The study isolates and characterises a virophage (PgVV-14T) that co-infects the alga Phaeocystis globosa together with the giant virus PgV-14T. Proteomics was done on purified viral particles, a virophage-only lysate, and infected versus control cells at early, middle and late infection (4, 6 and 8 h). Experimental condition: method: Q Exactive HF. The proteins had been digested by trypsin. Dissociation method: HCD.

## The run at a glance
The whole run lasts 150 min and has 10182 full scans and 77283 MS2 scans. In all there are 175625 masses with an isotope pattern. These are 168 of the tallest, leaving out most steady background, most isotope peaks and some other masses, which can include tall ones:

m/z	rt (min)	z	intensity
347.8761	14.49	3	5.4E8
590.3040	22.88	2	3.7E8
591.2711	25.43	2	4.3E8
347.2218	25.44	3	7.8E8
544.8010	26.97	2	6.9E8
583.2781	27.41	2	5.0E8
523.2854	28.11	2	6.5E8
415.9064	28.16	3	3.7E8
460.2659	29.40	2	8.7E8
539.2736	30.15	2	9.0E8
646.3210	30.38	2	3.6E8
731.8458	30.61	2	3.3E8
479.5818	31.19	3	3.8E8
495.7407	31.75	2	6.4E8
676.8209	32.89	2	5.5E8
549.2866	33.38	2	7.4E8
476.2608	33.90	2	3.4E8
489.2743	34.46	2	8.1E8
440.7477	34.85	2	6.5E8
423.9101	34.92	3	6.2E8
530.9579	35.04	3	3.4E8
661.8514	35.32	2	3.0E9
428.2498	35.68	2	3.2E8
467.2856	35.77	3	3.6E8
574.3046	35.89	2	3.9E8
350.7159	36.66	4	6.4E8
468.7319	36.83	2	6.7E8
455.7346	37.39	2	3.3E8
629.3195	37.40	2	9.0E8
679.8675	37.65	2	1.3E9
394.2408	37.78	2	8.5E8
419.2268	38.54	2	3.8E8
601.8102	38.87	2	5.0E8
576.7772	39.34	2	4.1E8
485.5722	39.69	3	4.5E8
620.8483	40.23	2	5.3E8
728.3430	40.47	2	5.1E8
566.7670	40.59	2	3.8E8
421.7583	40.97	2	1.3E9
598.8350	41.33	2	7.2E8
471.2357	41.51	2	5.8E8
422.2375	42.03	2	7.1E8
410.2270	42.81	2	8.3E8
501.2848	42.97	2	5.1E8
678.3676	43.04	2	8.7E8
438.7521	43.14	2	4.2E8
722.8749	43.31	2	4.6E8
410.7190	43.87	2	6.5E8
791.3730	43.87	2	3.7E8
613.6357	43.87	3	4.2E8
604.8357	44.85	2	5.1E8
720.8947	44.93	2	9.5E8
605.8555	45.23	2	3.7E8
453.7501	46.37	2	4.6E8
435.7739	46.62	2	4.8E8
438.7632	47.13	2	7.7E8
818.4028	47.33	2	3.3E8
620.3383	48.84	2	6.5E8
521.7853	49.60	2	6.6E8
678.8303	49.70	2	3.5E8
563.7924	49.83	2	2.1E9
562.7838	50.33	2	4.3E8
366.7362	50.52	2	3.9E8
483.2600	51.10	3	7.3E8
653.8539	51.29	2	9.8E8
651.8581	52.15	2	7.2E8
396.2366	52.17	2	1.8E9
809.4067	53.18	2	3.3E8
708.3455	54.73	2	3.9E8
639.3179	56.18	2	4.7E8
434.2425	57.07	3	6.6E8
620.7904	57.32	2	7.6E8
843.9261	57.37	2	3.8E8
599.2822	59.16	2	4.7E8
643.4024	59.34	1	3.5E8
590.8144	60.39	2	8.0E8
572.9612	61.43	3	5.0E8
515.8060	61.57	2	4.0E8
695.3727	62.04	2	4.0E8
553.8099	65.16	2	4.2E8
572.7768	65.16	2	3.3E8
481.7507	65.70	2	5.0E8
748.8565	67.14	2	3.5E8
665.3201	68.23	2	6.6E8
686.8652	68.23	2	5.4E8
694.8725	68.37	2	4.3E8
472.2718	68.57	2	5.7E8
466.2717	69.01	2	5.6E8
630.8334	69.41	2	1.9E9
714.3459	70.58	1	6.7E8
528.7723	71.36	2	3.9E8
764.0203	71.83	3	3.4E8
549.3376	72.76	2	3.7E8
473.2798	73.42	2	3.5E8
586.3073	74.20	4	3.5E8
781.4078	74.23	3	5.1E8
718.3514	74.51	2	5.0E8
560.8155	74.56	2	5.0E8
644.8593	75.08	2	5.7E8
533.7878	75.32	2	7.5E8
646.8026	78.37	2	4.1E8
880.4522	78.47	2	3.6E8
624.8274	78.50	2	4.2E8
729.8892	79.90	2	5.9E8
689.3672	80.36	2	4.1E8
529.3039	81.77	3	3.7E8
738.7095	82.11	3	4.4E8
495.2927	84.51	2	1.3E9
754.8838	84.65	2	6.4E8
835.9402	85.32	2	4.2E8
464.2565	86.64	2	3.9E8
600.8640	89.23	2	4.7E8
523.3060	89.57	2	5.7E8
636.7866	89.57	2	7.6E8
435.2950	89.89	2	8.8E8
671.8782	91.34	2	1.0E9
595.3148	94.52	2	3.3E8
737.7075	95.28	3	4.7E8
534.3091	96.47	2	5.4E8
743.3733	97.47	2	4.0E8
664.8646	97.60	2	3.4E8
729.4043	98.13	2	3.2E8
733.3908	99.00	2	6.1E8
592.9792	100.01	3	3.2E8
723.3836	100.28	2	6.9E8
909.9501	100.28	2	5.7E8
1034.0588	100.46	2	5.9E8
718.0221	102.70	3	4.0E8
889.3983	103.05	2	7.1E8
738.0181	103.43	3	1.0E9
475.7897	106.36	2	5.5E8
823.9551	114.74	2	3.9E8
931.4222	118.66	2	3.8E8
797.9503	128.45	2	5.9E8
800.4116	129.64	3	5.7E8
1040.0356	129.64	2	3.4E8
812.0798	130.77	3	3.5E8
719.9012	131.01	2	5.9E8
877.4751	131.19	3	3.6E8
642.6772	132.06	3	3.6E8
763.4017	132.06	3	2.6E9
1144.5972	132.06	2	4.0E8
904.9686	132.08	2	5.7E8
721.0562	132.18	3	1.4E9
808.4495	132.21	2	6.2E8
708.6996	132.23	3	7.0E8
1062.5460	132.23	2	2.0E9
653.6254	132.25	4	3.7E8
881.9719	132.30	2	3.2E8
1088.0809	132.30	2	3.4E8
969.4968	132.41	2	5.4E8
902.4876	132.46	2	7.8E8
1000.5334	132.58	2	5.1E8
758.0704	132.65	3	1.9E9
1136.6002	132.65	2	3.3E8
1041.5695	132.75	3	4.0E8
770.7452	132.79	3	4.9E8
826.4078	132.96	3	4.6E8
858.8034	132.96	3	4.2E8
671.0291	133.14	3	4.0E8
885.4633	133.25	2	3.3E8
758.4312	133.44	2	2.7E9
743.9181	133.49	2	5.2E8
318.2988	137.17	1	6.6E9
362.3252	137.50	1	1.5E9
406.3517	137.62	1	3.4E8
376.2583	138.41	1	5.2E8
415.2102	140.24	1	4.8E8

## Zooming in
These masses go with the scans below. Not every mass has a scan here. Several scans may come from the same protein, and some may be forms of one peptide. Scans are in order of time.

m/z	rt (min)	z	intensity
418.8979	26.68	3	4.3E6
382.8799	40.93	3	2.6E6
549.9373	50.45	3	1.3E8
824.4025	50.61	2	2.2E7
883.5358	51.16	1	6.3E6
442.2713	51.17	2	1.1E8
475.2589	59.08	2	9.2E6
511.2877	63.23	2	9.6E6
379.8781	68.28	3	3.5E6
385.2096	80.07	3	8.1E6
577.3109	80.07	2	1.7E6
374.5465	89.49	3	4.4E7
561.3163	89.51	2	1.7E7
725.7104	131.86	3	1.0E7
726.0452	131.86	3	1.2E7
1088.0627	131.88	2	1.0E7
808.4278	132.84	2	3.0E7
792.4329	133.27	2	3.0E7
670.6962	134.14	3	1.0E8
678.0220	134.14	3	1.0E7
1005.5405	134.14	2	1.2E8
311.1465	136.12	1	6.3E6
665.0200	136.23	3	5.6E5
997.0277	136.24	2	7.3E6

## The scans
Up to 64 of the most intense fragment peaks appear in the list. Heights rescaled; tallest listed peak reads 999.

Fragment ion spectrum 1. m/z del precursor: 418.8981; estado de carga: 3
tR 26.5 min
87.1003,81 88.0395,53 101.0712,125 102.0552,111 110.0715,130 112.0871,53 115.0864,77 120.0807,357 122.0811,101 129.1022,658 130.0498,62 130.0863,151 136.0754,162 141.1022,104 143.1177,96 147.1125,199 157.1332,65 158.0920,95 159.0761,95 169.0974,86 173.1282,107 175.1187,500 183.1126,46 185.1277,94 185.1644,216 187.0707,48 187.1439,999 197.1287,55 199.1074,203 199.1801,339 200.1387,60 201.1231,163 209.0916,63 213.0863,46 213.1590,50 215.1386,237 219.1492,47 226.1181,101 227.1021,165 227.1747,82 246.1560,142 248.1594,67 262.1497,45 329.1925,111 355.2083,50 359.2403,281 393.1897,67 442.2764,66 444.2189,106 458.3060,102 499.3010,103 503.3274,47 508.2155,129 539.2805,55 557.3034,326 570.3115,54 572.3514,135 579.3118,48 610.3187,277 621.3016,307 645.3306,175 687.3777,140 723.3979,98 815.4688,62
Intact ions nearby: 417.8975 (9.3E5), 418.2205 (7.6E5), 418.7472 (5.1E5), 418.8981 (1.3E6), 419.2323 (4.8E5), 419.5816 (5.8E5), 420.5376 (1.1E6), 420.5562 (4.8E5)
Possible sequences: {"PEVNKDNVLAR": "firm, 99%"}
Source protein: Photosystem I P700 chlorophyll a apoprotein A2 (psaB, G9FI91, Phaeocystis antarctica)
Peaks accounted for:
- 175.1187: y(1)
- 246.1560: y(2)
- 359.2403: y(3)
- 458.3060: y(4)
- 572.3514: y(5)
- 687.3777: y(6)
- 815.4688: y(7)
- 579.3118: y(10)²⁺
- 227.1021: b(2)
- 158.0920: y(1)-NH3
- 570.3115: y(10)-H2O²⁺
- 209.0916: b(2)-H2O
- 199.1074: a(2)
- 88.0395: immonium D
- 102.0552: immonium E
- 112.0871: immonium R-NH3

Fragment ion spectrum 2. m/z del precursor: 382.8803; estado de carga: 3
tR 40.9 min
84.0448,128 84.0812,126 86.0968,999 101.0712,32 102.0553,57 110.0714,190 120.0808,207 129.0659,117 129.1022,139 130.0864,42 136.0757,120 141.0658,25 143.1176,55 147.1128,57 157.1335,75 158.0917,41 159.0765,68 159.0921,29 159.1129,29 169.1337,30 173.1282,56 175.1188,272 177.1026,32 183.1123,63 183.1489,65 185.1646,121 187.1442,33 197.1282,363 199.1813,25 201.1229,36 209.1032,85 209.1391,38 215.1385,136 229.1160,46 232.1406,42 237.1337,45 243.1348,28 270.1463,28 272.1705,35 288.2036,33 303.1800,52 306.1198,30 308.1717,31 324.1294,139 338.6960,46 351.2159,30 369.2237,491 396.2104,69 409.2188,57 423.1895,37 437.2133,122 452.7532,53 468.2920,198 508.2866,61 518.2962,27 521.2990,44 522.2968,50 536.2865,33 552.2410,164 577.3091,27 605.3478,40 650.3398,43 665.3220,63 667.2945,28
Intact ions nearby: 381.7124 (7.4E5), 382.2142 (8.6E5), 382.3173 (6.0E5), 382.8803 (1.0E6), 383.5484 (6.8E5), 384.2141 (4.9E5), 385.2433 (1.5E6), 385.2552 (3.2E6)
Possible sequences: {"EILDAHVPPR": "firm, 99%"}
Source protein: Photosystem I P700 chlorophyll a apoprotein A2 (psaB, G9FI91, Phaeocystis antarctica)
Peaks accounted for:
- 175.1188: y(1)
- 272.1705: y(2)
- 369.2237: y(3)
- 468.2920: y(4)
- 605.3478: y(5)
- 303.1800: y(5)²⁺
- 338.6960: y(6)²⁺
- 396.2104: y(7)²⁺
- 452.7532: y(8)²⁺
- 243.1348: b(2)
- 158.0917: y(1)-NH3
- 351.2159: y(3)-H2O
- 102.0553: a(1)
- 215.1385: a(2)
- 169.1337: int. VP-CO
- 197.1282: int. VP
- 201.1229: int. LD-CO
- 209.1032: int. AH
- 209.1391: int. HV-CO
- 229.1160: int. LD
- 237.1337: int. HV
- 308.1717: int. AHV
- 324.1294: int. DAH
- 437.2133: int. LDAH
- 84.0448: immonium E-H2O
- 86.0968: immonium L/I
- 110.0714: immonium H

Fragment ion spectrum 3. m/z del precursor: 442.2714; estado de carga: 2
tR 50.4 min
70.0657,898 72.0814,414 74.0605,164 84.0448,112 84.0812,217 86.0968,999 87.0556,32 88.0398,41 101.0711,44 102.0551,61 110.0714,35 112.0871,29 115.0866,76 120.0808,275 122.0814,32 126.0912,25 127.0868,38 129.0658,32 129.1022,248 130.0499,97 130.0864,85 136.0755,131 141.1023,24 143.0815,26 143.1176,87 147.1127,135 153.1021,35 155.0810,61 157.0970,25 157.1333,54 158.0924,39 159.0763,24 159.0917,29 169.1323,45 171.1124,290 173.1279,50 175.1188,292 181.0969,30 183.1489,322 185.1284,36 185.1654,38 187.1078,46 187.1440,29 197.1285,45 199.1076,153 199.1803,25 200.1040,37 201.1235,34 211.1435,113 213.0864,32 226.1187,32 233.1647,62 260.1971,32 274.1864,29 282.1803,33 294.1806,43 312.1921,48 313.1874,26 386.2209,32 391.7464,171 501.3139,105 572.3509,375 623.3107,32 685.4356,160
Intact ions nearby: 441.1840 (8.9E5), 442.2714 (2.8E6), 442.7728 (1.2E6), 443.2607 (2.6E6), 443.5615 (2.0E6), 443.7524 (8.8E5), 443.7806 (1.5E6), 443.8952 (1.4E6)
Possible sequences: {"TPIANLVR": "firm, 99%"}
Source protein: Photosystem I P700 chlorophyll a apoprotein A2 (psaB, G9FI91, Phaeocystis antarctica)
Peaks accounted for:
- 175.1188: y(1)
- 274.1864: y(2)
- 501.3139: y(4)
- 572.3509: y(5)
- 685.4356: y(6)
- 391.7464: y(7)²⁺
- 199.1076: b(2)
- 312.1921: b(3)
- 158.0924: y(1)-NH3
- 181.0969: b(2)-H2O
- 294.1806: b(3)-H2O
- 74.0605: a(1)
- 171.1124: a(2)
- 157.1333: int. IA-CO
- 183.1489: int. PI-CO
- 185.1284: int. IA
- 211.1435: int. PI
- 282.1803: int. PIA
- 70.0657: immonium P
- 72.0814: immonium V
- 86.0968: immonium L/I
- 87.0556: immonium N
- 112.0871: immonium R-NH3

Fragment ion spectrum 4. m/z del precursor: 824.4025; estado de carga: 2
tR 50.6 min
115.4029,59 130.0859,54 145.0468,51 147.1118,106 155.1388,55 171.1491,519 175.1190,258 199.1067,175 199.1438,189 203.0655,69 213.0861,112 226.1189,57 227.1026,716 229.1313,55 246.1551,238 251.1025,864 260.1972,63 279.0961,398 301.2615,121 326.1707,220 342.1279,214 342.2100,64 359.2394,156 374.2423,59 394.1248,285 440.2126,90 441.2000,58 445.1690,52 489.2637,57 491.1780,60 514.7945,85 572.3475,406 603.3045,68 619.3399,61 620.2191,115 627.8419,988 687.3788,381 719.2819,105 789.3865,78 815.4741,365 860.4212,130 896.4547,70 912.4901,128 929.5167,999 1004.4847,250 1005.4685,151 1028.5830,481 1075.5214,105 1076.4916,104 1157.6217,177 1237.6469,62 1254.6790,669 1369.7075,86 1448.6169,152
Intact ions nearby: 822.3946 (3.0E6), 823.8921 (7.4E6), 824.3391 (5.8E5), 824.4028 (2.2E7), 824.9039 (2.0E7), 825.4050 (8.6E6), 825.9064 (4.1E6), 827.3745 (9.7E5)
Against scan 1, the neutral mass is about 393.12 Da heavier. The peaks in common include scan 1's y(1), y(2), y(3), y(5), y(6) and y(7). Shifted by that mass: scan 1's b(2) to 620.2191 (b(5) here).
Possible sequences: {"DYDPEVNKDNVLAR": "firm, 99%"}
Source protein: Photosystem I P700 chlorophyll a apoprotein A2 (psaB, G9FI91, Phaeocystis antarctica)
Peaks accounted for:
- 175.1190: y(1)
- 246.1551: y(2)
- 359.2394: y(3)
- 572.3475: y(5)
- 687.3788: y(6)
- 815.4741: y(7)
- 929.5167: y(8)
- 1028.5830: y(9)
- 514.7945: y(9)²⁺
- 1157.6217: y(10)
- 1254.6790: y(11)
- 627.8419: y(11)²⁺
- 1369.7075: y(12)
- 279.0961: b(2)
- 394.1248: b(3)
- 491.1780: b(4)
- 620.2191: b(5)
- 719.2819: b(6)
- 229.1313: y(2)-NH3
- 342.2100: y(3)-NH3
- 912.4901: y(8)-NH3
- 1237.6469: y(11)-NH3
- 251.1025: a(2)
- 199.1067: int. PE-CO
- 213.0861: int. DP
- 227.1026: int. PE
- 326.1707: int. PEV
- 342.1279: int. DPE
- 440.2126: int. PEVN
- 441.2000: int. DPEV

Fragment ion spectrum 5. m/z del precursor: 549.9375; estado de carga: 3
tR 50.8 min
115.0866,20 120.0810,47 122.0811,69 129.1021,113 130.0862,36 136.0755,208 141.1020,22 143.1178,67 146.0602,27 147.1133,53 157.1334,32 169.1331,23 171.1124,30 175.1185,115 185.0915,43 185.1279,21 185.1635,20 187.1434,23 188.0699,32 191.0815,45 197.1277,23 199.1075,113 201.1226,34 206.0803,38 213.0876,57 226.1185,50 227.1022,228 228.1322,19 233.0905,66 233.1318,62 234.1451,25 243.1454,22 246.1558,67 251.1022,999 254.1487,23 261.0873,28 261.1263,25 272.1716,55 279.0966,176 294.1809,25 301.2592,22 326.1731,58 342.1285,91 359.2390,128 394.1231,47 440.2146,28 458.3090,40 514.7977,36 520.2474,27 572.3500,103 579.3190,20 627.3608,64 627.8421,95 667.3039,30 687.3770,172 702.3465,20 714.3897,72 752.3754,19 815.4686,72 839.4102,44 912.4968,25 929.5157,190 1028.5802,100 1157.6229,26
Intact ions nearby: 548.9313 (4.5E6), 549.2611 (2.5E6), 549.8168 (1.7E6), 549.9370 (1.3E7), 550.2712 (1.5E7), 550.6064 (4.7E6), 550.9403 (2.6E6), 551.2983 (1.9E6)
Same neutral mass as scan 4, at another charge and at about the same time. Shared peaks include that scan's y(5), y(6), y(7), y(8), y(9), y(9)²⁺, y(10) and y(11)²⁺.
Possible sequences: {"DYDPEVNKDNVLAR": "firm, 99%"}
Source protein: Photosystem I P700 chlorophyll a apoprotein A2 (psaB, G9FI91, Phaeocystis antarctica)
Peaks accounted for:
- 175.1185: y(1)
- 246.1558: y(2)
- 359.2390: y(3)
- 458.3090: y(4)
- 572.3500: y(5)
- 687.3770: y(6)
- 815.4686: y(7)
- 929.5157: y(8)
- 1028.5802: y(9)
- 514.7977: y(9)²⁺
- 1157.6229: y(10)
- 579.3190: y(10)²⁺
- 627.8421: y(11)²⁺
- 279.0966: b(2)
- 394.1231: b(3)
- 261.0873: b(2)-H2O
- 251.1022: a(2)
- 157.1334: int. LA-CO
- 185.0915: int. DP-CO
- 185.1279: int. LA
- 199.1075: int. PE-CO
- 213.0876: int. DP
- 227.1022: int. PE
- 243.1454: int. NK
- 326.1731: int. PEV
- 342.1285: int. DPE
- 440.2146: int. PEVN
- 136.0755: immonium Y

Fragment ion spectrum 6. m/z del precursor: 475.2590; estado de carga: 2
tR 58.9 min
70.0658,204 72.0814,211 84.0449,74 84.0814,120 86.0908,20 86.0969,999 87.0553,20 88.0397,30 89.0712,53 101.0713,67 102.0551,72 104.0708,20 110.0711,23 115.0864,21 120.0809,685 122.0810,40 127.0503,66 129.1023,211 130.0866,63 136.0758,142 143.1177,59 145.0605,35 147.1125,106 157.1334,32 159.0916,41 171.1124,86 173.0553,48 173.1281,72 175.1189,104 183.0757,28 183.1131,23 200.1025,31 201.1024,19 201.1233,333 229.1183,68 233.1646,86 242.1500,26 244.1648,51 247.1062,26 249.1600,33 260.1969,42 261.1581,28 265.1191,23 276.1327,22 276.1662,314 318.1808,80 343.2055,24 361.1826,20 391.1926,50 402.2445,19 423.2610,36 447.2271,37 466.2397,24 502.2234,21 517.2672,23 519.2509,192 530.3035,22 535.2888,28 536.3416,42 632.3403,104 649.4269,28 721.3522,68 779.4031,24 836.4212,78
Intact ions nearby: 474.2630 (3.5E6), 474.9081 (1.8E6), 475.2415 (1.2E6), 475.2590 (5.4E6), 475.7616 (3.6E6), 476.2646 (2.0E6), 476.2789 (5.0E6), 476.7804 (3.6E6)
Possible sequences: {"IGFLDTQR": "fair, 75%", "anything else": "speculative, 25%"}
Source protein: SET domain-containing protein (PANT1444_LOCUS18543, A0A7S0HZF5, Phaeocystis antarctica), if the peptide is right
Peaks accounted for:
- 175.1189: y(1)
- 519.2509: y(4)
- 632.3403: y(5)
- 779.4031: y(6)
- 836.4212: y(7)
- 171.1124: b(2)
- 318.1808: b(3)
- 502.2234: y(4)-NH3
- 143.1177: a(2)
- 201.1233: int. LD-CO
- 229.1183: int. LD
- 233.1646: int. FL-CO
- 261.1581: int. FL
- 84.0449: immonium Q-NH3
- 86.0969: immonium L/I
- 88.0397: immonium D
- 101.0713: immonium Q
- 120.0809: immonium F

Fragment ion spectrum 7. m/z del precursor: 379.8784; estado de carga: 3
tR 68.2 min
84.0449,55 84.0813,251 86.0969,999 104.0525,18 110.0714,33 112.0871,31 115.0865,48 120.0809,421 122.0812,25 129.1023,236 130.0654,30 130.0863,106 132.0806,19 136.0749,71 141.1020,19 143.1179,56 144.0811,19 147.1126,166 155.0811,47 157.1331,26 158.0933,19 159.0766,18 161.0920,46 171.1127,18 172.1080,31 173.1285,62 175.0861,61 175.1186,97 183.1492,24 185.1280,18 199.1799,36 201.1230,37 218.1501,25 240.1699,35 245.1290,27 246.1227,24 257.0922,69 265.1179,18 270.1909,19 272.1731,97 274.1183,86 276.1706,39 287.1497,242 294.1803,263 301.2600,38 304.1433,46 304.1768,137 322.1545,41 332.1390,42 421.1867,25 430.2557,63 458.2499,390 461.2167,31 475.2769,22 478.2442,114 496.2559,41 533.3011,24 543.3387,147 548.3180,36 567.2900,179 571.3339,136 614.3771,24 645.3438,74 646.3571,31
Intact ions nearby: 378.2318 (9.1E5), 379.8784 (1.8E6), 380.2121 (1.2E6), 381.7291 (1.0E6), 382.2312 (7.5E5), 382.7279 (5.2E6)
Possible sequences: {"FRPGIAW(ox)FK": "fair, 75%", "anything else": "speculative, 25%"}
Source protein: Photosystem I P700 chlorophyll a apoprotein A2 (psaB, G9FI91, Phaeocystis antarctica), if the peptide is right
Peaks accounted for:
- 147.1126: y(1)
- 294.1803: y(2)
- 496.2559: y(3)
- 567.2900: y(4)
- 304.1768: b(2)
- 458.2499: b(4)
- 571.3339: b(5)
- 129.1023: y(1)-H2O
- 130.0863: y(1)-NH3
- 276.1706: y(2)-H2O
- 478.2442: y(3)-H2O
- 287.1497: b(2)-NH3
- 144.0811: b(2)-NH3²⁺
- 430.2557: a(4)
- 543.3387: a(5)
- 143.1179: int. GI-CO
- 155.0811: int. PG
- 157.1331: int. IA-CO
- 171.1127: int. GI
- 185.1280: int. IA
- 246.1227: int. AW(ox)-CO
- 274.1183: int. AW(ox)
- 421.1867: int. AW(ox)F
- 84.0813: immonium K-NH3
- 86.0969: immonium L/I
- 112.0871: immonium R-NH3
- 120.0809: immonium F

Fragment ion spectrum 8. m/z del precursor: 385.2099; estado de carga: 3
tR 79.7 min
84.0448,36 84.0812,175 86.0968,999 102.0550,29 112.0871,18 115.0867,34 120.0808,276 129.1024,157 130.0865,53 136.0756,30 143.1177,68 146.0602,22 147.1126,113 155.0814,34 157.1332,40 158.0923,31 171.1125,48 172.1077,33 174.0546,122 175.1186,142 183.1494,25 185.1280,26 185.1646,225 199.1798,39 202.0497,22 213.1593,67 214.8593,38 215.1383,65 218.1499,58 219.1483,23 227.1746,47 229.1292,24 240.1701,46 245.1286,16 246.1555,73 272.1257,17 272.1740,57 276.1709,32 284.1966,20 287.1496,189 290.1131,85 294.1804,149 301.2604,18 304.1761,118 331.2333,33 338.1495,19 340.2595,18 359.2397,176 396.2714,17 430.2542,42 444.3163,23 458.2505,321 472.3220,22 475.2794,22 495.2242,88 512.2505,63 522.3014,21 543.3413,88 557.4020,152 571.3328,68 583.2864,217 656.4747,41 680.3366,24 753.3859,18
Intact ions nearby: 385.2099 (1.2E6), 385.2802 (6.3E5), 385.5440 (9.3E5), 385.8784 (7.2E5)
Possible sequences: {"FRPGIAW(diox)FK": "good, 90%"}
Source protein: Photosystem I P700 chlorophyll a apoprotein A2 (psaB, G9FI91, Phaeocystis antarctica)
Peaks accounted for:
- 147.1126: y(1)
- 294.1804: y(2)
- 512.2505: y(3)
- 583.2864: y(4)
- 753.3859: y(6)
- 304.1761: b(2)
- 458.2505: b(4)
- 571.3328: b(5)
- 129.1024: y(1)-H2O
- 130.0865: y(1)-NH3
- 276.1709: y(2)-H2O
- 495.2242: y(3)-NH3
- 287.1496: b(2)-NH3
- 430.2542: a(4)
- 543.3413: a(5)
- 143.1177: int. GI-CO
- 155.0814: int. PG
- 157.1332: int. IA-CO
- 171.1125: int. GI
- 185.1280: int. IA
- 290.1131: int. AW(diox)
- 84.0812: immonium K-NH3
- 86.0968: immonium L/I
- 112.0871: immonium R-NH3
- 120.0808: immonium F

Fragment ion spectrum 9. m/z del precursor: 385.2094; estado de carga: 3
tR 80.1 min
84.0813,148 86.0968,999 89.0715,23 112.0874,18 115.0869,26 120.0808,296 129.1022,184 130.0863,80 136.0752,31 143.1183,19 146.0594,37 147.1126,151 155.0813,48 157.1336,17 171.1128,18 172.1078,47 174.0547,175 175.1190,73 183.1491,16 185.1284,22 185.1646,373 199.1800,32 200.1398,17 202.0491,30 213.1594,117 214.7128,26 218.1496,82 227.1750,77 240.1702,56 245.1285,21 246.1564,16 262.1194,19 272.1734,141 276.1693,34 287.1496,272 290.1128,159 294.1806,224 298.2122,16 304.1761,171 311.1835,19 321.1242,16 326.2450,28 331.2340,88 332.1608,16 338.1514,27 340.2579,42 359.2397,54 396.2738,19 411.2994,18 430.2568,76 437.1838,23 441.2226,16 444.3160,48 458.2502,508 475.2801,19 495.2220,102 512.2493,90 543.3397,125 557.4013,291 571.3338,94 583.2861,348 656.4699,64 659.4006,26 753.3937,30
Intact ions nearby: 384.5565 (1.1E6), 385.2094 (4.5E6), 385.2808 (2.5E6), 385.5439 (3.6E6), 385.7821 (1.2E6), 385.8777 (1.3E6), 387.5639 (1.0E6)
Same precursor as scan 8 and at about the same time. The peaks in common include that scan's b(2), b(4), b(5), y(1), y(2), y(3), y(4) and y(6).
Possible sequences: {"FRPGIAW(diox)FK": "good, 90%"}
Source protein: Photosystem I P700 chlorophyll a apoprotein A2 (psaB, G9FI91, Phaeocystis antarctica)
Peaks accounted for:
- 147.1126: y(1)
- 294.1806: y(2)
- 512.2493: y(3)
- 583.2861: y(4)
- 753.3937: y(6)
- 304.1761: b(2)
- 458.2502: b(4)
- 571.3338: b(5)
- 129.1022: y(1)-H2O
- 130.0863: y(1)-NH3
- 276.1693: y(2)-H2O
- 495.2220: y(3)-NH3
- 287.1496: b(2)-NH3
- 441.2226: b(4)-NH3
- 430.2568: a(4)
- 543.3397: a(5)
- 143.1183: int. GI-CO
- 155.0813: int. PG
- 157.1336: int. IA-CO
- 171.1128: int. GI
- 185.1284: int. IA
- 262.1194: int. AW(diox)-CO
- 290.1128: int. AW(diox)
- 311.1835: int. RPG
- 437.1838: int. AW(diox)F
- 84.0813: immonium K-NH3
- 86.0968: immonium L/I
- 112.0874: immonium R-NH3
- 120.0808: immonium F

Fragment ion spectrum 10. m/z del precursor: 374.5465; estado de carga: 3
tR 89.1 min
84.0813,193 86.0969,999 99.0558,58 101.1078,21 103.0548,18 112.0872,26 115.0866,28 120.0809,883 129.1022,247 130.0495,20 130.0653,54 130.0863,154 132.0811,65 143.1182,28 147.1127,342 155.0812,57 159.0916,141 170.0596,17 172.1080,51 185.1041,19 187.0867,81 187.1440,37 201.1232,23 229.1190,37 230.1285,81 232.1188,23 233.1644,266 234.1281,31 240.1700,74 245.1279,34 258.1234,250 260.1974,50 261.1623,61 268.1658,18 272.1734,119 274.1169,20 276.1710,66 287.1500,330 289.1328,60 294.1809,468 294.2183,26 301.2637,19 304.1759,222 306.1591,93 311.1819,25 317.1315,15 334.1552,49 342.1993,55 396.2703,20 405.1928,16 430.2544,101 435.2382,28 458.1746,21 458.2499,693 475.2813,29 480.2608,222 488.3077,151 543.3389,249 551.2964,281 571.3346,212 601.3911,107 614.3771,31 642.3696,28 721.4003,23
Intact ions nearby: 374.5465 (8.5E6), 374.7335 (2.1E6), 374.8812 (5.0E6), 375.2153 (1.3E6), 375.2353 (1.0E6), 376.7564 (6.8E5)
Relative to scan 9, the neutral mass is about 31.99 Da lighter. The peaks in common include that scan's b(2), b(4), b(5), y(1) and y(2). Moved by the same mass: that scan's y(3) to 480.2608, y(4) to 551.2964, y(6) to 721.4003.
Possible sequences: {"FRPGIAWFK": "firm, 99%"}
Source protein: Photosystem I P700 chlorophyll a apoprotein A2 (psaB, G9FI91, Phaeocystis antarctica)
Peaks accounted for:
- 147.1127: y(1)
- 294.1809: y(2)
- 480.2608: y(3)
- 551.2964: y(4)
- 721.4003: y(6)
- 304.1759: b(2)
- 458.2499: b(4)
- 571.3346: b(5)
- 642.3696: b(6)
- 129.1022: y(1)-H2O
- 130.0863: y(1)-NH3
- 276.1710: y(2)-H2O
- 232.1188: y(3)-NH3²⁺
- 287.1500: b(2)-NH3
- 430.2544: a(4)
- 543.3389: a(5)
- 614.3771: a(6)
- 155.0812: int. PG
- 230.1285: int. AW-CO
- 258.1234: int. AW
- 268.1658: int. PGI
- 306.1591: int. WF-CO
- 311.1819: int. RPG
- 334.1552: int. WF
- 405.1928: int. AWF
- 84.0813: immonium K-NH3
- 86.0969: immonium L/I
- 101.1078: immonium K
- 112.0872: immonium R-NH3
- 120.0809: immonium F
- 159.0916: immonium W

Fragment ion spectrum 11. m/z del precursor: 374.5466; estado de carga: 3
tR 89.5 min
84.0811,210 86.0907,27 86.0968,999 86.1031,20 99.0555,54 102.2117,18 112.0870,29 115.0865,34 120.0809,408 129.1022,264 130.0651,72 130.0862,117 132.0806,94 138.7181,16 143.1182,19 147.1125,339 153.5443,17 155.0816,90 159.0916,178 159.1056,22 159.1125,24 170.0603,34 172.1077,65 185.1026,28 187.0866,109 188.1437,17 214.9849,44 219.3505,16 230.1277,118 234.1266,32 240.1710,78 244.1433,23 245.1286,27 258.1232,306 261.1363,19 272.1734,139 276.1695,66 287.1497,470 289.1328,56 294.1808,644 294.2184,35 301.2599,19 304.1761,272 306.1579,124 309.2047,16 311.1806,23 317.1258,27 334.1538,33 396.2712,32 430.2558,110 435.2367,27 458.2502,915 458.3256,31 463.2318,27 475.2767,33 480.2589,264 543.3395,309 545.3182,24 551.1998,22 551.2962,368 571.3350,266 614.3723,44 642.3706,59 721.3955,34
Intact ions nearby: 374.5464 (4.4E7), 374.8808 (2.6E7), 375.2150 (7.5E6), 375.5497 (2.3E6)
The same precursor as scan 10 and at about the same time. The peaks in common include scan 10's b(4), b(5), b(6), y(1), y(2), y(3), y(4) and y(6).
Possible sequences: {"FRPGIAWFK": "firm, 99%"}
Source protein: Photosystem I P700 chlorophyll a apoprotein A2 (psaB, G9FI91, Phaeocystis antarctica)
Peaks accounted for:
- 147.1125: y(1)
- 294.1808: y(2)
- 480.2589: y(3)
- 551.2962: y(4)
- 721.3955: y(6)
- 304.1761: b(2)
- 458.2502: b(4)
- 571.3350: b(5)
- 642.3706: b(6)
- 129.1022: y(1)-H2O
- 130.0862: y(1)-NH3
- 276.1695: y(2)-H2O
- 463.2318: y(3)-NH3
- 287.1497: b(2)-NH3
- 430.2558: a(4)
- 543.3395: a(5)
- 614.3723: a(6)
- 155.0816: int. PG
- 230.1277: int. AW-CO
- 258.1232: int. AW
- 306.1579: int. WF-CO
- 311.1806: int. RPG
- 334.1538: int. WF
- 84.0811: immonium K-NH3
- 86.0968: immonium L/I
- 112.0870: immonium R-NH3
- 120.0809: immonium F
- 159.0916: immonium W

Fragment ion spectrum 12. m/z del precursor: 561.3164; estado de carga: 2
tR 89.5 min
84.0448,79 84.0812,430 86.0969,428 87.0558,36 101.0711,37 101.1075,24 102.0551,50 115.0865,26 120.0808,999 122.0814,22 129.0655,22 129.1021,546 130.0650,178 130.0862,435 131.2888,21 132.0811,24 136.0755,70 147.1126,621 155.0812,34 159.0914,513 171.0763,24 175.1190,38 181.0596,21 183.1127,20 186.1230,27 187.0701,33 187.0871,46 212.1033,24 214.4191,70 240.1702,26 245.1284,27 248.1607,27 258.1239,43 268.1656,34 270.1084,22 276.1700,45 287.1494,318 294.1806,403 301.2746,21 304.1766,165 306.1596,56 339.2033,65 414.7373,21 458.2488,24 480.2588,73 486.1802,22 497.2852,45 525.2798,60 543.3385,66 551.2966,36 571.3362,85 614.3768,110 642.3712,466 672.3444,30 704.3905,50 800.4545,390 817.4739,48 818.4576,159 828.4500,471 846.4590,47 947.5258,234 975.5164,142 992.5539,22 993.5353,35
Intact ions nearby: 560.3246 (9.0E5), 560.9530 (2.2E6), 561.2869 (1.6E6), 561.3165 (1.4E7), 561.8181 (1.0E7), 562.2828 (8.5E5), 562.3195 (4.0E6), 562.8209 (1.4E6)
The same neutral mass as scan 11, at another charge and at about the same time. Shared peaks include that scan's b(2), b(4), b(5), b(6), y(1), y(2), y(3) and y(4).
Possible sequences: {"FRPGIAWFK": "firm, 99%"}
Source protein: Photosystem I P700 chlorophyll a apoprotein A2 (psaB, G9FI91, Phaeocystis antarctica)
Peaks accounted for:
- 147.1126: y(1)
- 294.1806: y(2)
- 480.2588: y(3)
- 551.2966: y(4)
- 818.4576: y(7)
- 304.1766: b(2)
- 458.2488: b(4)
- 571.3362: b(5)
- 642.3712: b(6)
- 828.4500: b(7)
- 975.5164: b(8)
- 129.1021: y(1)-H2O
- 130.0862: y(1)-NH3
- 276.1700: y(2)-H2O
- 287.1494: b(2)-NH3
- 543.3385: a(5)
- 614.3768: a(6)
- 800.4545: a(7)
- 947.5258: a(8)
- 155.0812: int. PG
- 258.1239: int. AW
- 268.1656: int. PGI
- 339.2033: int. PGIA
- 525.2798: int. PGIAW
- 672.3444: int. PGIAWF
- 84.0812: immonium K-NH3
- 86.0969: immonium L/I
- 101.1075: immonium K
- 120.0808: immonium F
- 159.0914: immonium W

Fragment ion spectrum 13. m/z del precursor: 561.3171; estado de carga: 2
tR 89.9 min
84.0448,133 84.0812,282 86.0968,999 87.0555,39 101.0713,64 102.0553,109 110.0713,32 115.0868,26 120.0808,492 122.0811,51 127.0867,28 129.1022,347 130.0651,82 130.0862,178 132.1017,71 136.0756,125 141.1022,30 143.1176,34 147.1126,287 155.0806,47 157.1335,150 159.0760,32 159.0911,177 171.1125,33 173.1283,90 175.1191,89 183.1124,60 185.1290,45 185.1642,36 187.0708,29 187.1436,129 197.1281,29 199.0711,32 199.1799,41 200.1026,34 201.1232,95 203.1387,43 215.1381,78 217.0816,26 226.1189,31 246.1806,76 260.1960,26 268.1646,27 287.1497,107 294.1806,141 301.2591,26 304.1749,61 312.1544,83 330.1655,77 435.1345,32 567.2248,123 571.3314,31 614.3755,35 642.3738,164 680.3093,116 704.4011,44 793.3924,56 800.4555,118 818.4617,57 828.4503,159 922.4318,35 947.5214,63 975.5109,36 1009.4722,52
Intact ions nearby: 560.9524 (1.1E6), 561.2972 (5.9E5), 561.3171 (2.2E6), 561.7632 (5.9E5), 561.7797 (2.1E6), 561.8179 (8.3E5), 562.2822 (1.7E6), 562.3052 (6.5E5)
The same precursor as scan 12 and at about the same time. The peaks in common include that scan's b(2), b(5), b(6), b(7), b(8), y(1), y(2) and y(7).
Possible sequences: {"FRPGIAWFK": "firm, 99%"}
Source protein: Photosystem I P700 chlorophyll a apoprotein A2 (psaB, G9FI91, Phaeocystis antarctica)
Peaks accounted for:
- 147.1126: y(1)
- 294.1806: y(2)
- 818.4617: y(7)
- 304.1749: b(2)
- 571.3314: b(5)
- 642.3738: b(6)
- 828.4503: b(7)
- 975.5109: b(8)
- 129.1022: y(1)-H2O
- 130.0862: y(1)-NH3
- 287.1497: b(2)-NH3
- 614.3755: a(6)
- 800.4555: a(7)
- 947.5214: a(8)
- 127.0867: int. PG-CO
- 143.1176: int. GI-CO
- 155.0806: int. PG
- 157.1335: int. IA-CO
- 171.1125: int. GI
- 185.1290: int. IA
- 268.1646: int. PGI
- 84.0812: immonium K-NH3
- 86.0968: immonium L/I
- 120.0808: immonium F
- 159.0911: immonium W

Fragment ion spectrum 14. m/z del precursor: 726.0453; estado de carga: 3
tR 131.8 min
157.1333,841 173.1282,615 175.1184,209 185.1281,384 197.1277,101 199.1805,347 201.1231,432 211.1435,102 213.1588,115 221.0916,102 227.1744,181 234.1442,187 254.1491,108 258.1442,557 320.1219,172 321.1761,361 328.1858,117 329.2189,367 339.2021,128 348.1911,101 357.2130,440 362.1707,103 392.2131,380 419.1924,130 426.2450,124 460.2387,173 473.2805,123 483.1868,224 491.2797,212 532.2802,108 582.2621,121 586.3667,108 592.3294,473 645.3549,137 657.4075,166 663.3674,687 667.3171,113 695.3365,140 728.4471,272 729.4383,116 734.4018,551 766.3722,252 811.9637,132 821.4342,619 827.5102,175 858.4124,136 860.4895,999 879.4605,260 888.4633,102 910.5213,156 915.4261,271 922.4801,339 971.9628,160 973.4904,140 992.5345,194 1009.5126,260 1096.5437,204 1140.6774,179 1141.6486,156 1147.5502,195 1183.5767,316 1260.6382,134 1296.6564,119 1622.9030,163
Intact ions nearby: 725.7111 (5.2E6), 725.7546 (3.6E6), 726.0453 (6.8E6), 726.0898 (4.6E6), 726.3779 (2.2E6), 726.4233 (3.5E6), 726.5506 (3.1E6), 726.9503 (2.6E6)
Possible sequences: {"ALYGFDVLLSSSTSAATVASSK isolated at M+1": "firm, 99%"}
Source protein: Photosystem I P700 chlorophyll a apoprotein A2 (psaB, G9FI91, Phaeocystis antarctica)
Peaks accounted for:
- 234.1442: y(2)
- 321.1761: y(3)
- 392.2131: y(4)
- 491.2797: y(5)
- 592.3294: y(6)
- 663.3674: y(7)
- 734.4018: y(8)
- 821.4342: y(9)
- 922.4801: y(10)
- 1009.5126: y(11)
- 1096.5437: y(12)
- 1183.5767: y(13)
- 1296.6564: y(14)
- 185.1281: b(2)
- 348.1911: b(3)
- 766.3722: b(7)
- 879.4605: b(8)
- 992.5345: b(9)
- 645.3549: y(7)-H2O
- 157.1333: a(2)
- 173.1282: int. LS-CO
- 199.1805: int. LL-CO
- 201.1231: int. LS
- 213.1588: int. VL
- 221.0916: int. YG
- 227.1744: int. LL
- 258.1442: int. VAS
- 320.1219: int. GFD
- 328.1858: int. DVL
- 362.1707: int. FDV
- 419.1924: int. GFDV
- 483.1868: int. YGFD

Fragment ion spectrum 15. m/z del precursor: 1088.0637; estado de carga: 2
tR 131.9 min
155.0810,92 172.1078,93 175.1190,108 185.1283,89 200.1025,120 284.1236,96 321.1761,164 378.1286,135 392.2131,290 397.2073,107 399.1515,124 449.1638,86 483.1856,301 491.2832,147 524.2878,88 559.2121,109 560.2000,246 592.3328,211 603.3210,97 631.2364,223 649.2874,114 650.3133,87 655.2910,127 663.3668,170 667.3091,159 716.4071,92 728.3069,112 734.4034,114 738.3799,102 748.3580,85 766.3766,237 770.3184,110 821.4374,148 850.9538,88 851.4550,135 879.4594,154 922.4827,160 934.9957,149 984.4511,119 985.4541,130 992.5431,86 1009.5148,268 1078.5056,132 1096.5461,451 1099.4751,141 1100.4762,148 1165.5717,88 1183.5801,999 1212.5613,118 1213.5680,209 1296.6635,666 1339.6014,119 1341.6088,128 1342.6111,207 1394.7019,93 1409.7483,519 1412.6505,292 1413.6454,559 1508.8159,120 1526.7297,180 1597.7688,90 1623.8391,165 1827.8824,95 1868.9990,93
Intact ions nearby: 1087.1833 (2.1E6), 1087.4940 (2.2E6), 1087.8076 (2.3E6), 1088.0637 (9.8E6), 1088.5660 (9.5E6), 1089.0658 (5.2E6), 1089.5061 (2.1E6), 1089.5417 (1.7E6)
Possible sequences: {"ALYGFDVLLSSSTSAATVASSK": "firm, 99%"}
Source protein: Photosystem I P700 chlorophyll a apoprotein A2 (psaB, G9FI91, Phaeocystis antarctica)
Peaks accounted for:
- 321.1761: y(3)
- 392.2131: y(4)
- 491.2832: y(5)
- 592.3328: y(6)
- 663.3668: y(7)
- 734.4034: y(8)
- 821.4374: y(9)
- 922.4827: y(10)
- 1009.5148: y(11)
- 1096.5461: y(12)
- 1183.5801: y(13)
- 1296.6635: y(14)
- 1409.7483: y(15)
- 1508.8159: y(16)
- 1623.8391: y(17)
- 185.1283: b(2)
- 667.3091: b(6)
- 766.3766: b(7)
- 879.4594: b(8)
- 992.5431: b(9)
- 1165.5717: y(13)-H2O
- 738.3799: a(7)
- 483.1856: int. YGFD

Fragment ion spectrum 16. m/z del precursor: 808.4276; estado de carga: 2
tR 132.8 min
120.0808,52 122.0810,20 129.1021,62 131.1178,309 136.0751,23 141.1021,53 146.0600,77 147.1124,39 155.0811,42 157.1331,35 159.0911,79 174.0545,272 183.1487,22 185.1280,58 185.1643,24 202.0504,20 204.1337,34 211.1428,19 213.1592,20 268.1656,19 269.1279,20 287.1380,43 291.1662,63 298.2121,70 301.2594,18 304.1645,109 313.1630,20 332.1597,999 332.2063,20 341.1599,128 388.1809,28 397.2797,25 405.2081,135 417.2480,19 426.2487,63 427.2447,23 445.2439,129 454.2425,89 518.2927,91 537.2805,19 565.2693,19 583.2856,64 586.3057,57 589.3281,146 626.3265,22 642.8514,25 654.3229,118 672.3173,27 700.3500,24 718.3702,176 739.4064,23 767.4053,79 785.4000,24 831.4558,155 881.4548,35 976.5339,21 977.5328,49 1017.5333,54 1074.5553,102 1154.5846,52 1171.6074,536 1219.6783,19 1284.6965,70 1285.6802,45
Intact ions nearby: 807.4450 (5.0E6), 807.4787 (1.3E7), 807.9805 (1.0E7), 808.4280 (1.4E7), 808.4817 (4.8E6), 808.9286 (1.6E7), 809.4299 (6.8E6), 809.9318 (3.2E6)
Possible sequences: {"IW(diox)LPGWIEAINSGK": "good, 90%"}
Source protein: Photosystem I P700 chlorophyll a apoprotein A2 (psaB, G9FI91, Phaeocystis antarctica)
Peaks accounted for:
- 147.1124: y(1)
- 204.1337: y(2)
- 291.1662: y(3)
- 405.2081: y(4)
- 518.2927: y(5)
- 589.3281: y(6)
- 718.3702: y(7)
- 831.4558: y(8)
- 1017.5333: y(9)
- 1074.5553: y(10)
- 1171.6074: y(11)
- 586.3057: y(11)²⁺
- 1284.6965: y(12)
- 642.8514: y(12)²⁺
- 332.1597: b(2)
- 445.2439: b(3)
- 785.4000: b(6)
- 129.1021: y(1)-H2O
- 388.1809: y(4)-NH3
- 1154.5846: y(11)-NH3
- 304.1645: a(2)
- 417.2480: a(3)
- 155.0811: int. PG
- 157.1331: int. AI-CO
- 183.1487: int. LP-CO
- 185.1280: int. AI
- 211.1428: int. LP
- 268.1656: int. LPG
- 341.1599: int. PGW
- 454.2425: int. LPGW
- 583.2856: int. PGWIE
- 654.3229: int. PGWIEA
- 159.0911: immonium W

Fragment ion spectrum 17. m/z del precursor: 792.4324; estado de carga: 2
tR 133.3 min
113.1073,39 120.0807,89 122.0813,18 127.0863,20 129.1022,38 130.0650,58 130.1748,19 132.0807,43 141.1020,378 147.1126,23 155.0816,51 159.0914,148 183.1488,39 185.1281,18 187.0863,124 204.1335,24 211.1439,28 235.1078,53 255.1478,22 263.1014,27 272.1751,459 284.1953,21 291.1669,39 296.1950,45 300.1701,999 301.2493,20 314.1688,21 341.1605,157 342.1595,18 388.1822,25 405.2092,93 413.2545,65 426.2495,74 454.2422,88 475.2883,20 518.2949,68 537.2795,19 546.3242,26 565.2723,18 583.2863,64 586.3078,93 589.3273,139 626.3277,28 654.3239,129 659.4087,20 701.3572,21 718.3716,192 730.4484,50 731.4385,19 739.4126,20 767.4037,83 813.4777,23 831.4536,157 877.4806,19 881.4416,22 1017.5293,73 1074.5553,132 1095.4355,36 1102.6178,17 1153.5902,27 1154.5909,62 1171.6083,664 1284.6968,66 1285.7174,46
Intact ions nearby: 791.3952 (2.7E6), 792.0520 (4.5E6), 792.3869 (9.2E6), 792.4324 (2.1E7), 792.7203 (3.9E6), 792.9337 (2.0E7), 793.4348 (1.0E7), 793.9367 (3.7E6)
Relative to scan 16, this peptide measures about 31.99 Da lighter. Recurring here: scan 16's y(6), y(7), y(8), y(9), y(10), y(11), y(11)²⁺ and y(12). Shifted by that mass: scan 16's b(2) to 300.1701, b(3) to 413.2545.
Possible sequences: {"IWLPGWIEAINSGK": "firm, 99%"}
Source protein: Photosystem I P700 chlorophyll a apoprotein A2 (psaB, G9FI91, Phaeocystis antarctica)
Peaks accounted for:
- 147.1126: y(1)
- 204.1335: y(2)
- 291.1669: y(3)
- 405.2092: y(4)
- 518.2949: y(5)
- 589.3273: y(6)
- 718.3716: y(7)
- 831.4536: y(8)
- 1017.5293: y(9)
- 1074.5553: y(10)
- 1171.6083: y(11)
- 586.3078: y(11)²⁺
- 1284.6968: y(12)
- 300.1701: b(2)
- 413.2545: b(3)
- 129.1022: y(1)-H2O
- 388.1822: y(4)-NH3
- 1153.5902: y(11)-H2O
- 1154.5909: y(11)-NH3
- 272.1751: a(2)
- 127.0863: int. PG-CO
- 155.0816: int. PG
- 183.1488: int. LP-CO
- 185.1281: int. AI
- 211.1439: int. LP
- 314.1688: int. IEA
- 341.1605: int. PGW
- 454.2422: int. WLPG
- 583.2863: int. PGWIE
- 654.3239: int. PGWIEA
- 159.0914: immonium W

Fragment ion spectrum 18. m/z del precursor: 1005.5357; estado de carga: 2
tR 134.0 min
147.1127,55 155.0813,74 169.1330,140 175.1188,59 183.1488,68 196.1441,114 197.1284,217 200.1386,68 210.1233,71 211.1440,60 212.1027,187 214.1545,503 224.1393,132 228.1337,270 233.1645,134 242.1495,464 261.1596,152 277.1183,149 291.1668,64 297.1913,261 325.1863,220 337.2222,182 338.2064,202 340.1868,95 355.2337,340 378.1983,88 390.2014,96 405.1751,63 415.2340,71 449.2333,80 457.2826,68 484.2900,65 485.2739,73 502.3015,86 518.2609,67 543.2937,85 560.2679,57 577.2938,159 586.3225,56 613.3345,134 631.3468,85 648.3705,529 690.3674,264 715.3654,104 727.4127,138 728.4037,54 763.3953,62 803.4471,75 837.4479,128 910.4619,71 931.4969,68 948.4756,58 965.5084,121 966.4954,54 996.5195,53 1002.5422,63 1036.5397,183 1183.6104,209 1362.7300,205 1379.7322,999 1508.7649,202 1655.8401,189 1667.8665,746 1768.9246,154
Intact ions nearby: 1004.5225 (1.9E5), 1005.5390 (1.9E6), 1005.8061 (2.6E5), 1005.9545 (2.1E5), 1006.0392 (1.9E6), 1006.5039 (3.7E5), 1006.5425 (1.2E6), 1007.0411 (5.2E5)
Possible sequences: {"QILFEPVFAQFIQASSGK": "firm, 99%"}
Source protein: Photosystem I P700 chlorophyll a apoprotein A2 (psaB, G9FI91, Phaeocystis antarctica)
Peaks accounted for:
- 147.1127: y(1)
- 291.1668: y(3)
- 378.1983: y(4)
- 449.2333: y(5)
- 577.2938: y(6)
- 837.4479: y(8)
- 965.5084: y(9)
- 1036.5397: y(10)
- 1183.6104: y(11)
- 1379.7322: y(13)
- 1508.7649: y(14)
- 1655.8401: y(15)
- 1768.9246: y(16)
- 242.1495: b(2)
- 355.2337: b(3)
- 502.3015: b(4)
- 631.3468: b(5)
- 728.4037: b(6)
- 560.2679: y(6)-NH3
- 948.4756: y(9)-NH3
- 224.1393: b(2)-H2O
- 337.2222: b(3)-H2O
- 338.2064: b(3)-NH3
- 484.2900: b(4)-H2O
- 485.2739: b(4)-NH3
- 613.3345: b(5)-H2O
- 214.1545: a(2)
- 169.1330: int. PV-CO
- 197.1284: int. PV
- 233.1645: int. LF-CO
- 261.1596: int. LF
- 277.1183: int. FE
- 390.2014: int. LFE
- 415.2340: int. PVFA
- 543.2937: int. PVFAQ

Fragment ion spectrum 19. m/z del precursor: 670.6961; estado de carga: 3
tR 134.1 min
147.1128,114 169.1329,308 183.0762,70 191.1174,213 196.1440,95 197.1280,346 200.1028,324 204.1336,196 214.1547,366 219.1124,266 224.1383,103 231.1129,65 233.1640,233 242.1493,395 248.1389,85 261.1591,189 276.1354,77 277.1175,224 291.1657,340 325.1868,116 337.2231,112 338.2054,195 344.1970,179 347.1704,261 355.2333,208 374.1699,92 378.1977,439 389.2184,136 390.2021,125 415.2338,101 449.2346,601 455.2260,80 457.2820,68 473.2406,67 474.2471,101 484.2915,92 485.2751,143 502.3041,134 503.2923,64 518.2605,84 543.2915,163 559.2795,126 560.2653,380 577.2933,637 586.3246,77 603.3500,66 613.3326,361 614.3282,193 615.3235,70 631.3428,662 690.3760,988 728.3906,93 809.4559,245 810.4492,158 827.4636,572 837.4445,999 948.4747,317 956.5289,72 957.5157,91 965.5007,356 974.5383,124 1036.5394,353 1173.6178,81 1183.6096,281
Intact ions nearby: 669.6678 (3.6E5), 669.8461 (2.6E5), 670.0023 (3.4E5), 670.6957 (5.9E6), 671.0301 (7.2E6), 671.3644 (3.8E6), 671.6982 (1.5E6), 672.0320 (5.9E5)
The same neutral mass as scan 18, at another charge and at about the same time. The peaks in common include that scan's y(3), y(4), y(5), y(6), y(8), y(9), y(10) and y(11).
Possible sequences: {"QILFEPVFAQFIQASSGK": "firm, 99%"}
Source protein: Photosystem I P700 chlorophyll a apoprotein A2 (psaB, G9FI91, Phaeocystis antarctica)
Peaks accounted for:
- 147.1128: y(1)
- 204.1336: y(2)
- 291.1657: y(3)
- 378.1977: y(4)
- 449.2346: y(5)
- 577.2933: y(6)
- 690.3760: y(7)
- 837.4445: y(8)
- 965.5007: y(9)
- 1036.5394: y(10)
- 1183.6096: y(11)
- 242.1493: b(2)
- 355.2333: b(3)
- 502.3041: b(4)
- 631.3428: b(5)
- 728.3906: b(6)
- 827.4636: b(7)
- 974.5383: b(8)
- 1173.6178: b(10)
- 559.2795: y(6)-H2O
- 560.2653: y(6)-NH3
- 948.4747: y(9)-NH3
- 474.2471: y(9)-H2O²⁺
- 224.1383: b(2)-H2O
- 337.2231: b(3)-H2O
- 338.2054: b(3)-NH3
- 484.2915: b(4)-H2O
- 485.2751: b(4)-NH3
- 613.3326: b(5)-H2O
- 809.4559: b(7)-H2O
- 956.5289: b(8)-H2O
- 214.1547: a(2)
- 603.3500: a(5)
- 169.1329: int. PV-CO
- 191.1174: int. FA-CO
- 197.1280: int. PV
- 200.1028: int. AQ
- 219.1124: int. FA
- 233.1640: int. LF-CO
- 248.1389: int. QF-CO
- 261.1591: int. LF
- 276.1354: int. QF
- 277.1175: int. FE
- 344.1970: int. PVF
- 347.1704: int. FAQ
- 374.1699: int. FEP
- 389.2184: int. QFI
- 390.2021: int. LFE
- 415.2338: int. PVFA
- 473.2406: int. FEPV
- 543.2915: int. PVFAQ

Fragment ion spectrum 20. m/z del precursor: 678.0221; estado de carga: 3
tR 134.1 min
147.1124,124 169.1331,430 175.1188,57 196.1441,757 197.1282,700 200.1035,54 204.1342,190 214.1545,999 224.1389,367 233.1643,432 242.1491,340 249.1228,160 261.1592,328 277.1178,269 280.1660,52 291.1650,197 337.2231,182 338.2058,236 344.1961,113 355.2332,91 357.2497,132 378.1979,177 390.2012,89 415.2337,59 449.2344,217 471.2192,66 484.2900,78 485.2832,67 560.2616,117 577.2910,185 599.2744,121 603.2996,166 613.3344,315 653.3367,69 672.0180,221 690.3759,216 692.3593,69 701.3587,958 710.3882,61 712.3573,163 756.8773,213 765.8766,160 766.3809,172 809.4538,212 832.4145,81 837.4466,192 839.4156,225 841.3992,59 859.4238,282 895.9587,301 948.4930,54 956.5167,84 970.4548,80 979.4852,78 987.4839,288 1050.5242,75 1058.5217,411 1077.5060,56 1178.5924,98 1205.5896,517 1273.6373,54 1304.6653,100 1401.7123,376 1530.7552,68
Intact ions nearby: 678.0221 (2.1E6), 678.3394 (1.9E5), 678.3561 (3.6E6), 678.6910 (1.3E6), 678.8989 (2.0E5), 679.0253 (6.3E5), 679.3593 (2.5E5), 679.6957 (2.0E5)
Possible sequences: no reliable match

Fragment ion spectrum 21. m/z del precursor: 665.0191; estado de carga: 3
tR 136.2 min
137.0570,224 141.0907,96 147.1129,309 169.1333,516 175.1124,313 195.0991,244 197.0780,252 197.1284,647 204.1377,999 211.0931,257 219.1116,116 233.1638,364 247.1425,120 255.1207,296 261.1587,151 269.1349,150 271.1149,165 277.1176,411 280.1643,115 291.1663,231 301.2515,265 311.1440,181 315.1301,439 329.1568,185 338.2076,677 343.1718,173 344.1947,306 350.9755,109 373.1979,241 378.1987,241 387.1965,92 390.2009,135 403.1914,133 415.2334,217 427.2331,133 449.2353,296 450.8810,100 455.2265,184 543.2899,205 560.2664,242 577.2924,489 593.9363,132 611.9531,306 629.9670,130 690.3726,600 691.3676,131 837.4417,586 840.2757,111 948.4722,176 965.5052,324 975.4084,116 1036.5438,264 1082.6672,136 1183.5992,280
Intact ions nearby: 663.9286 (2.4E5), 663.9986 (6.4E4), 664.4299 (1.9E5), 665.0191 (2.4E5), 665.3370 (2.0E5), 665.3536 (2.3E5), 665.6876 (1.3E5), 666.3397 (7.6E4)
Relative to scan 18, the neutral mass is about 17.02 Da lighter. The peaks in common include scan 18's y(1), y(3), y(4), y(5), y(6), y(8), y(9) and y(10). Moved by the same mass: scan 18's b(3) to 338.2076.
Possible sequences: {"(pyro)-QILFEPVFAQFIQASSGK": "firm, 99%"}
Source protein: Photosystem I P700 chlorophyll a apoprotein A2 (psaB, G9FI91, Phaeocystis antarctica)
Peaks accounted for:
- 147.1129: y(1)
- 291.1663: y(3)
- 378.1987: y(4)
- 449.2353: y(5)
- 577.2924: y(6)
- 690.3726: y(7)
- 837.4417: y(8)
- 965.5052: y(9)
- 1036.5438: y(10)
- 338.2076: b(3)
- 560.2664: y(6)-NH3
- 948.4722: y(9)-NH3
- 197.1284: a(2)
- 219.1116: int. FA
- 233.1638: int. LF-CO
- 247.1425: int. VF
- 261.1587: int. LF
- 277.1176: int. FE
- 344.1947: int. PVF
- 390.2009: int. LFE
- 415.2334: int. PVFA
- 543.2899: int. PVFAQ

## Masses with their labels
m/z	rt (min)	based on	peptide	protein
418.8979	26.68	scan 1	PEVNKDNVLAR	psaB
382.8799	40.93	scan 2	EILDAHVPPR	psaB
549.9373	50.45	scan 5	DYDPEVNKDNVLAR	psaB
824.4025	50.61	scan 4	DYDPEVNKDNVLAR	psaB
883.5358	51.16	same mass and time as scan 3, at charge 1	TPIANLVR	psaB
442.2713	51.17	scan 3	TPIANLVR	psaB
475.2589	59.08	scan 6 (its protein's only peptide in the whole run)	IGFLDTQR (uncertain)	SET domain-containing protein (A0A7S0HZF5), if the peptide is right (rests on one peptide)
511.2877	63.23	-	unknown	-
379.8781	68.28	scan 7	FRPGIAW(ox)FK (uncertain)	psaB, if the peptide is right
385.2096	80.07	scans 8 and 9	FRPGIAW(diox)FK	psaB
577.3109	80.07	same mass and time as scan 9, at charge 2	FRPGIAW(diox)FK	psaB
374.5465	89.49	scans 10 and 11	FRPGIAWFK	psaB
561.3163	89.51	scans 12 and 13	FRPGIAWFK	psaB
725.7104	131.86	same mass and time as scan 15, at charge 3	ALYGFDVLLSSSTSAATVASSK	psaB
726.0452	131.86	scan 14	ALYGFDVLLSSSTSAATVASSK isolated at M+1	psaB
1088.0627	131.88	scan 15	ALYGFDVLLSSSTSAATVASSK	psaB
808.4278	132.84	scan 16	IW(diox)LPGWIEAINSGK	psaB
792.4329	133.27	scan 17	IWLPGWIEAINSGK	psaB
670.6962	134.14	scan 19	QILFEPVFAQFIQASSGK	psaB
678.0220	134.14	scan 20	unknown	-
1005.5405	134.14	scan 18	QILFEPVFAQFIQASSGK	psaB
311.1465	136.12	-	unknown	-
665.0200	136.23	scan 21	(pyro)-QILFEPVFAQFIQASSGK	psaB
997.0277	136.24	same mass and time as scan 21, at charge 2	(pyro)-QILFEPVFAQFIQASSGK	psaB

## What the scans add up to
- Scans 1, 2, 3, 4, 5, 8, 9, 10, 11, 12, 13, 14, 15, 16, 17, 18, 19 and 21: 8 peptides of Photosystem I P700 chlorophyll a apoprotein A2 (psaB, G9FI91, Phaeocystis antarctica). These scans cover residues 161-169, 303-312, 397-410, 452-505 and 685-692 of its 734 residues. Scan 7 may belong here too.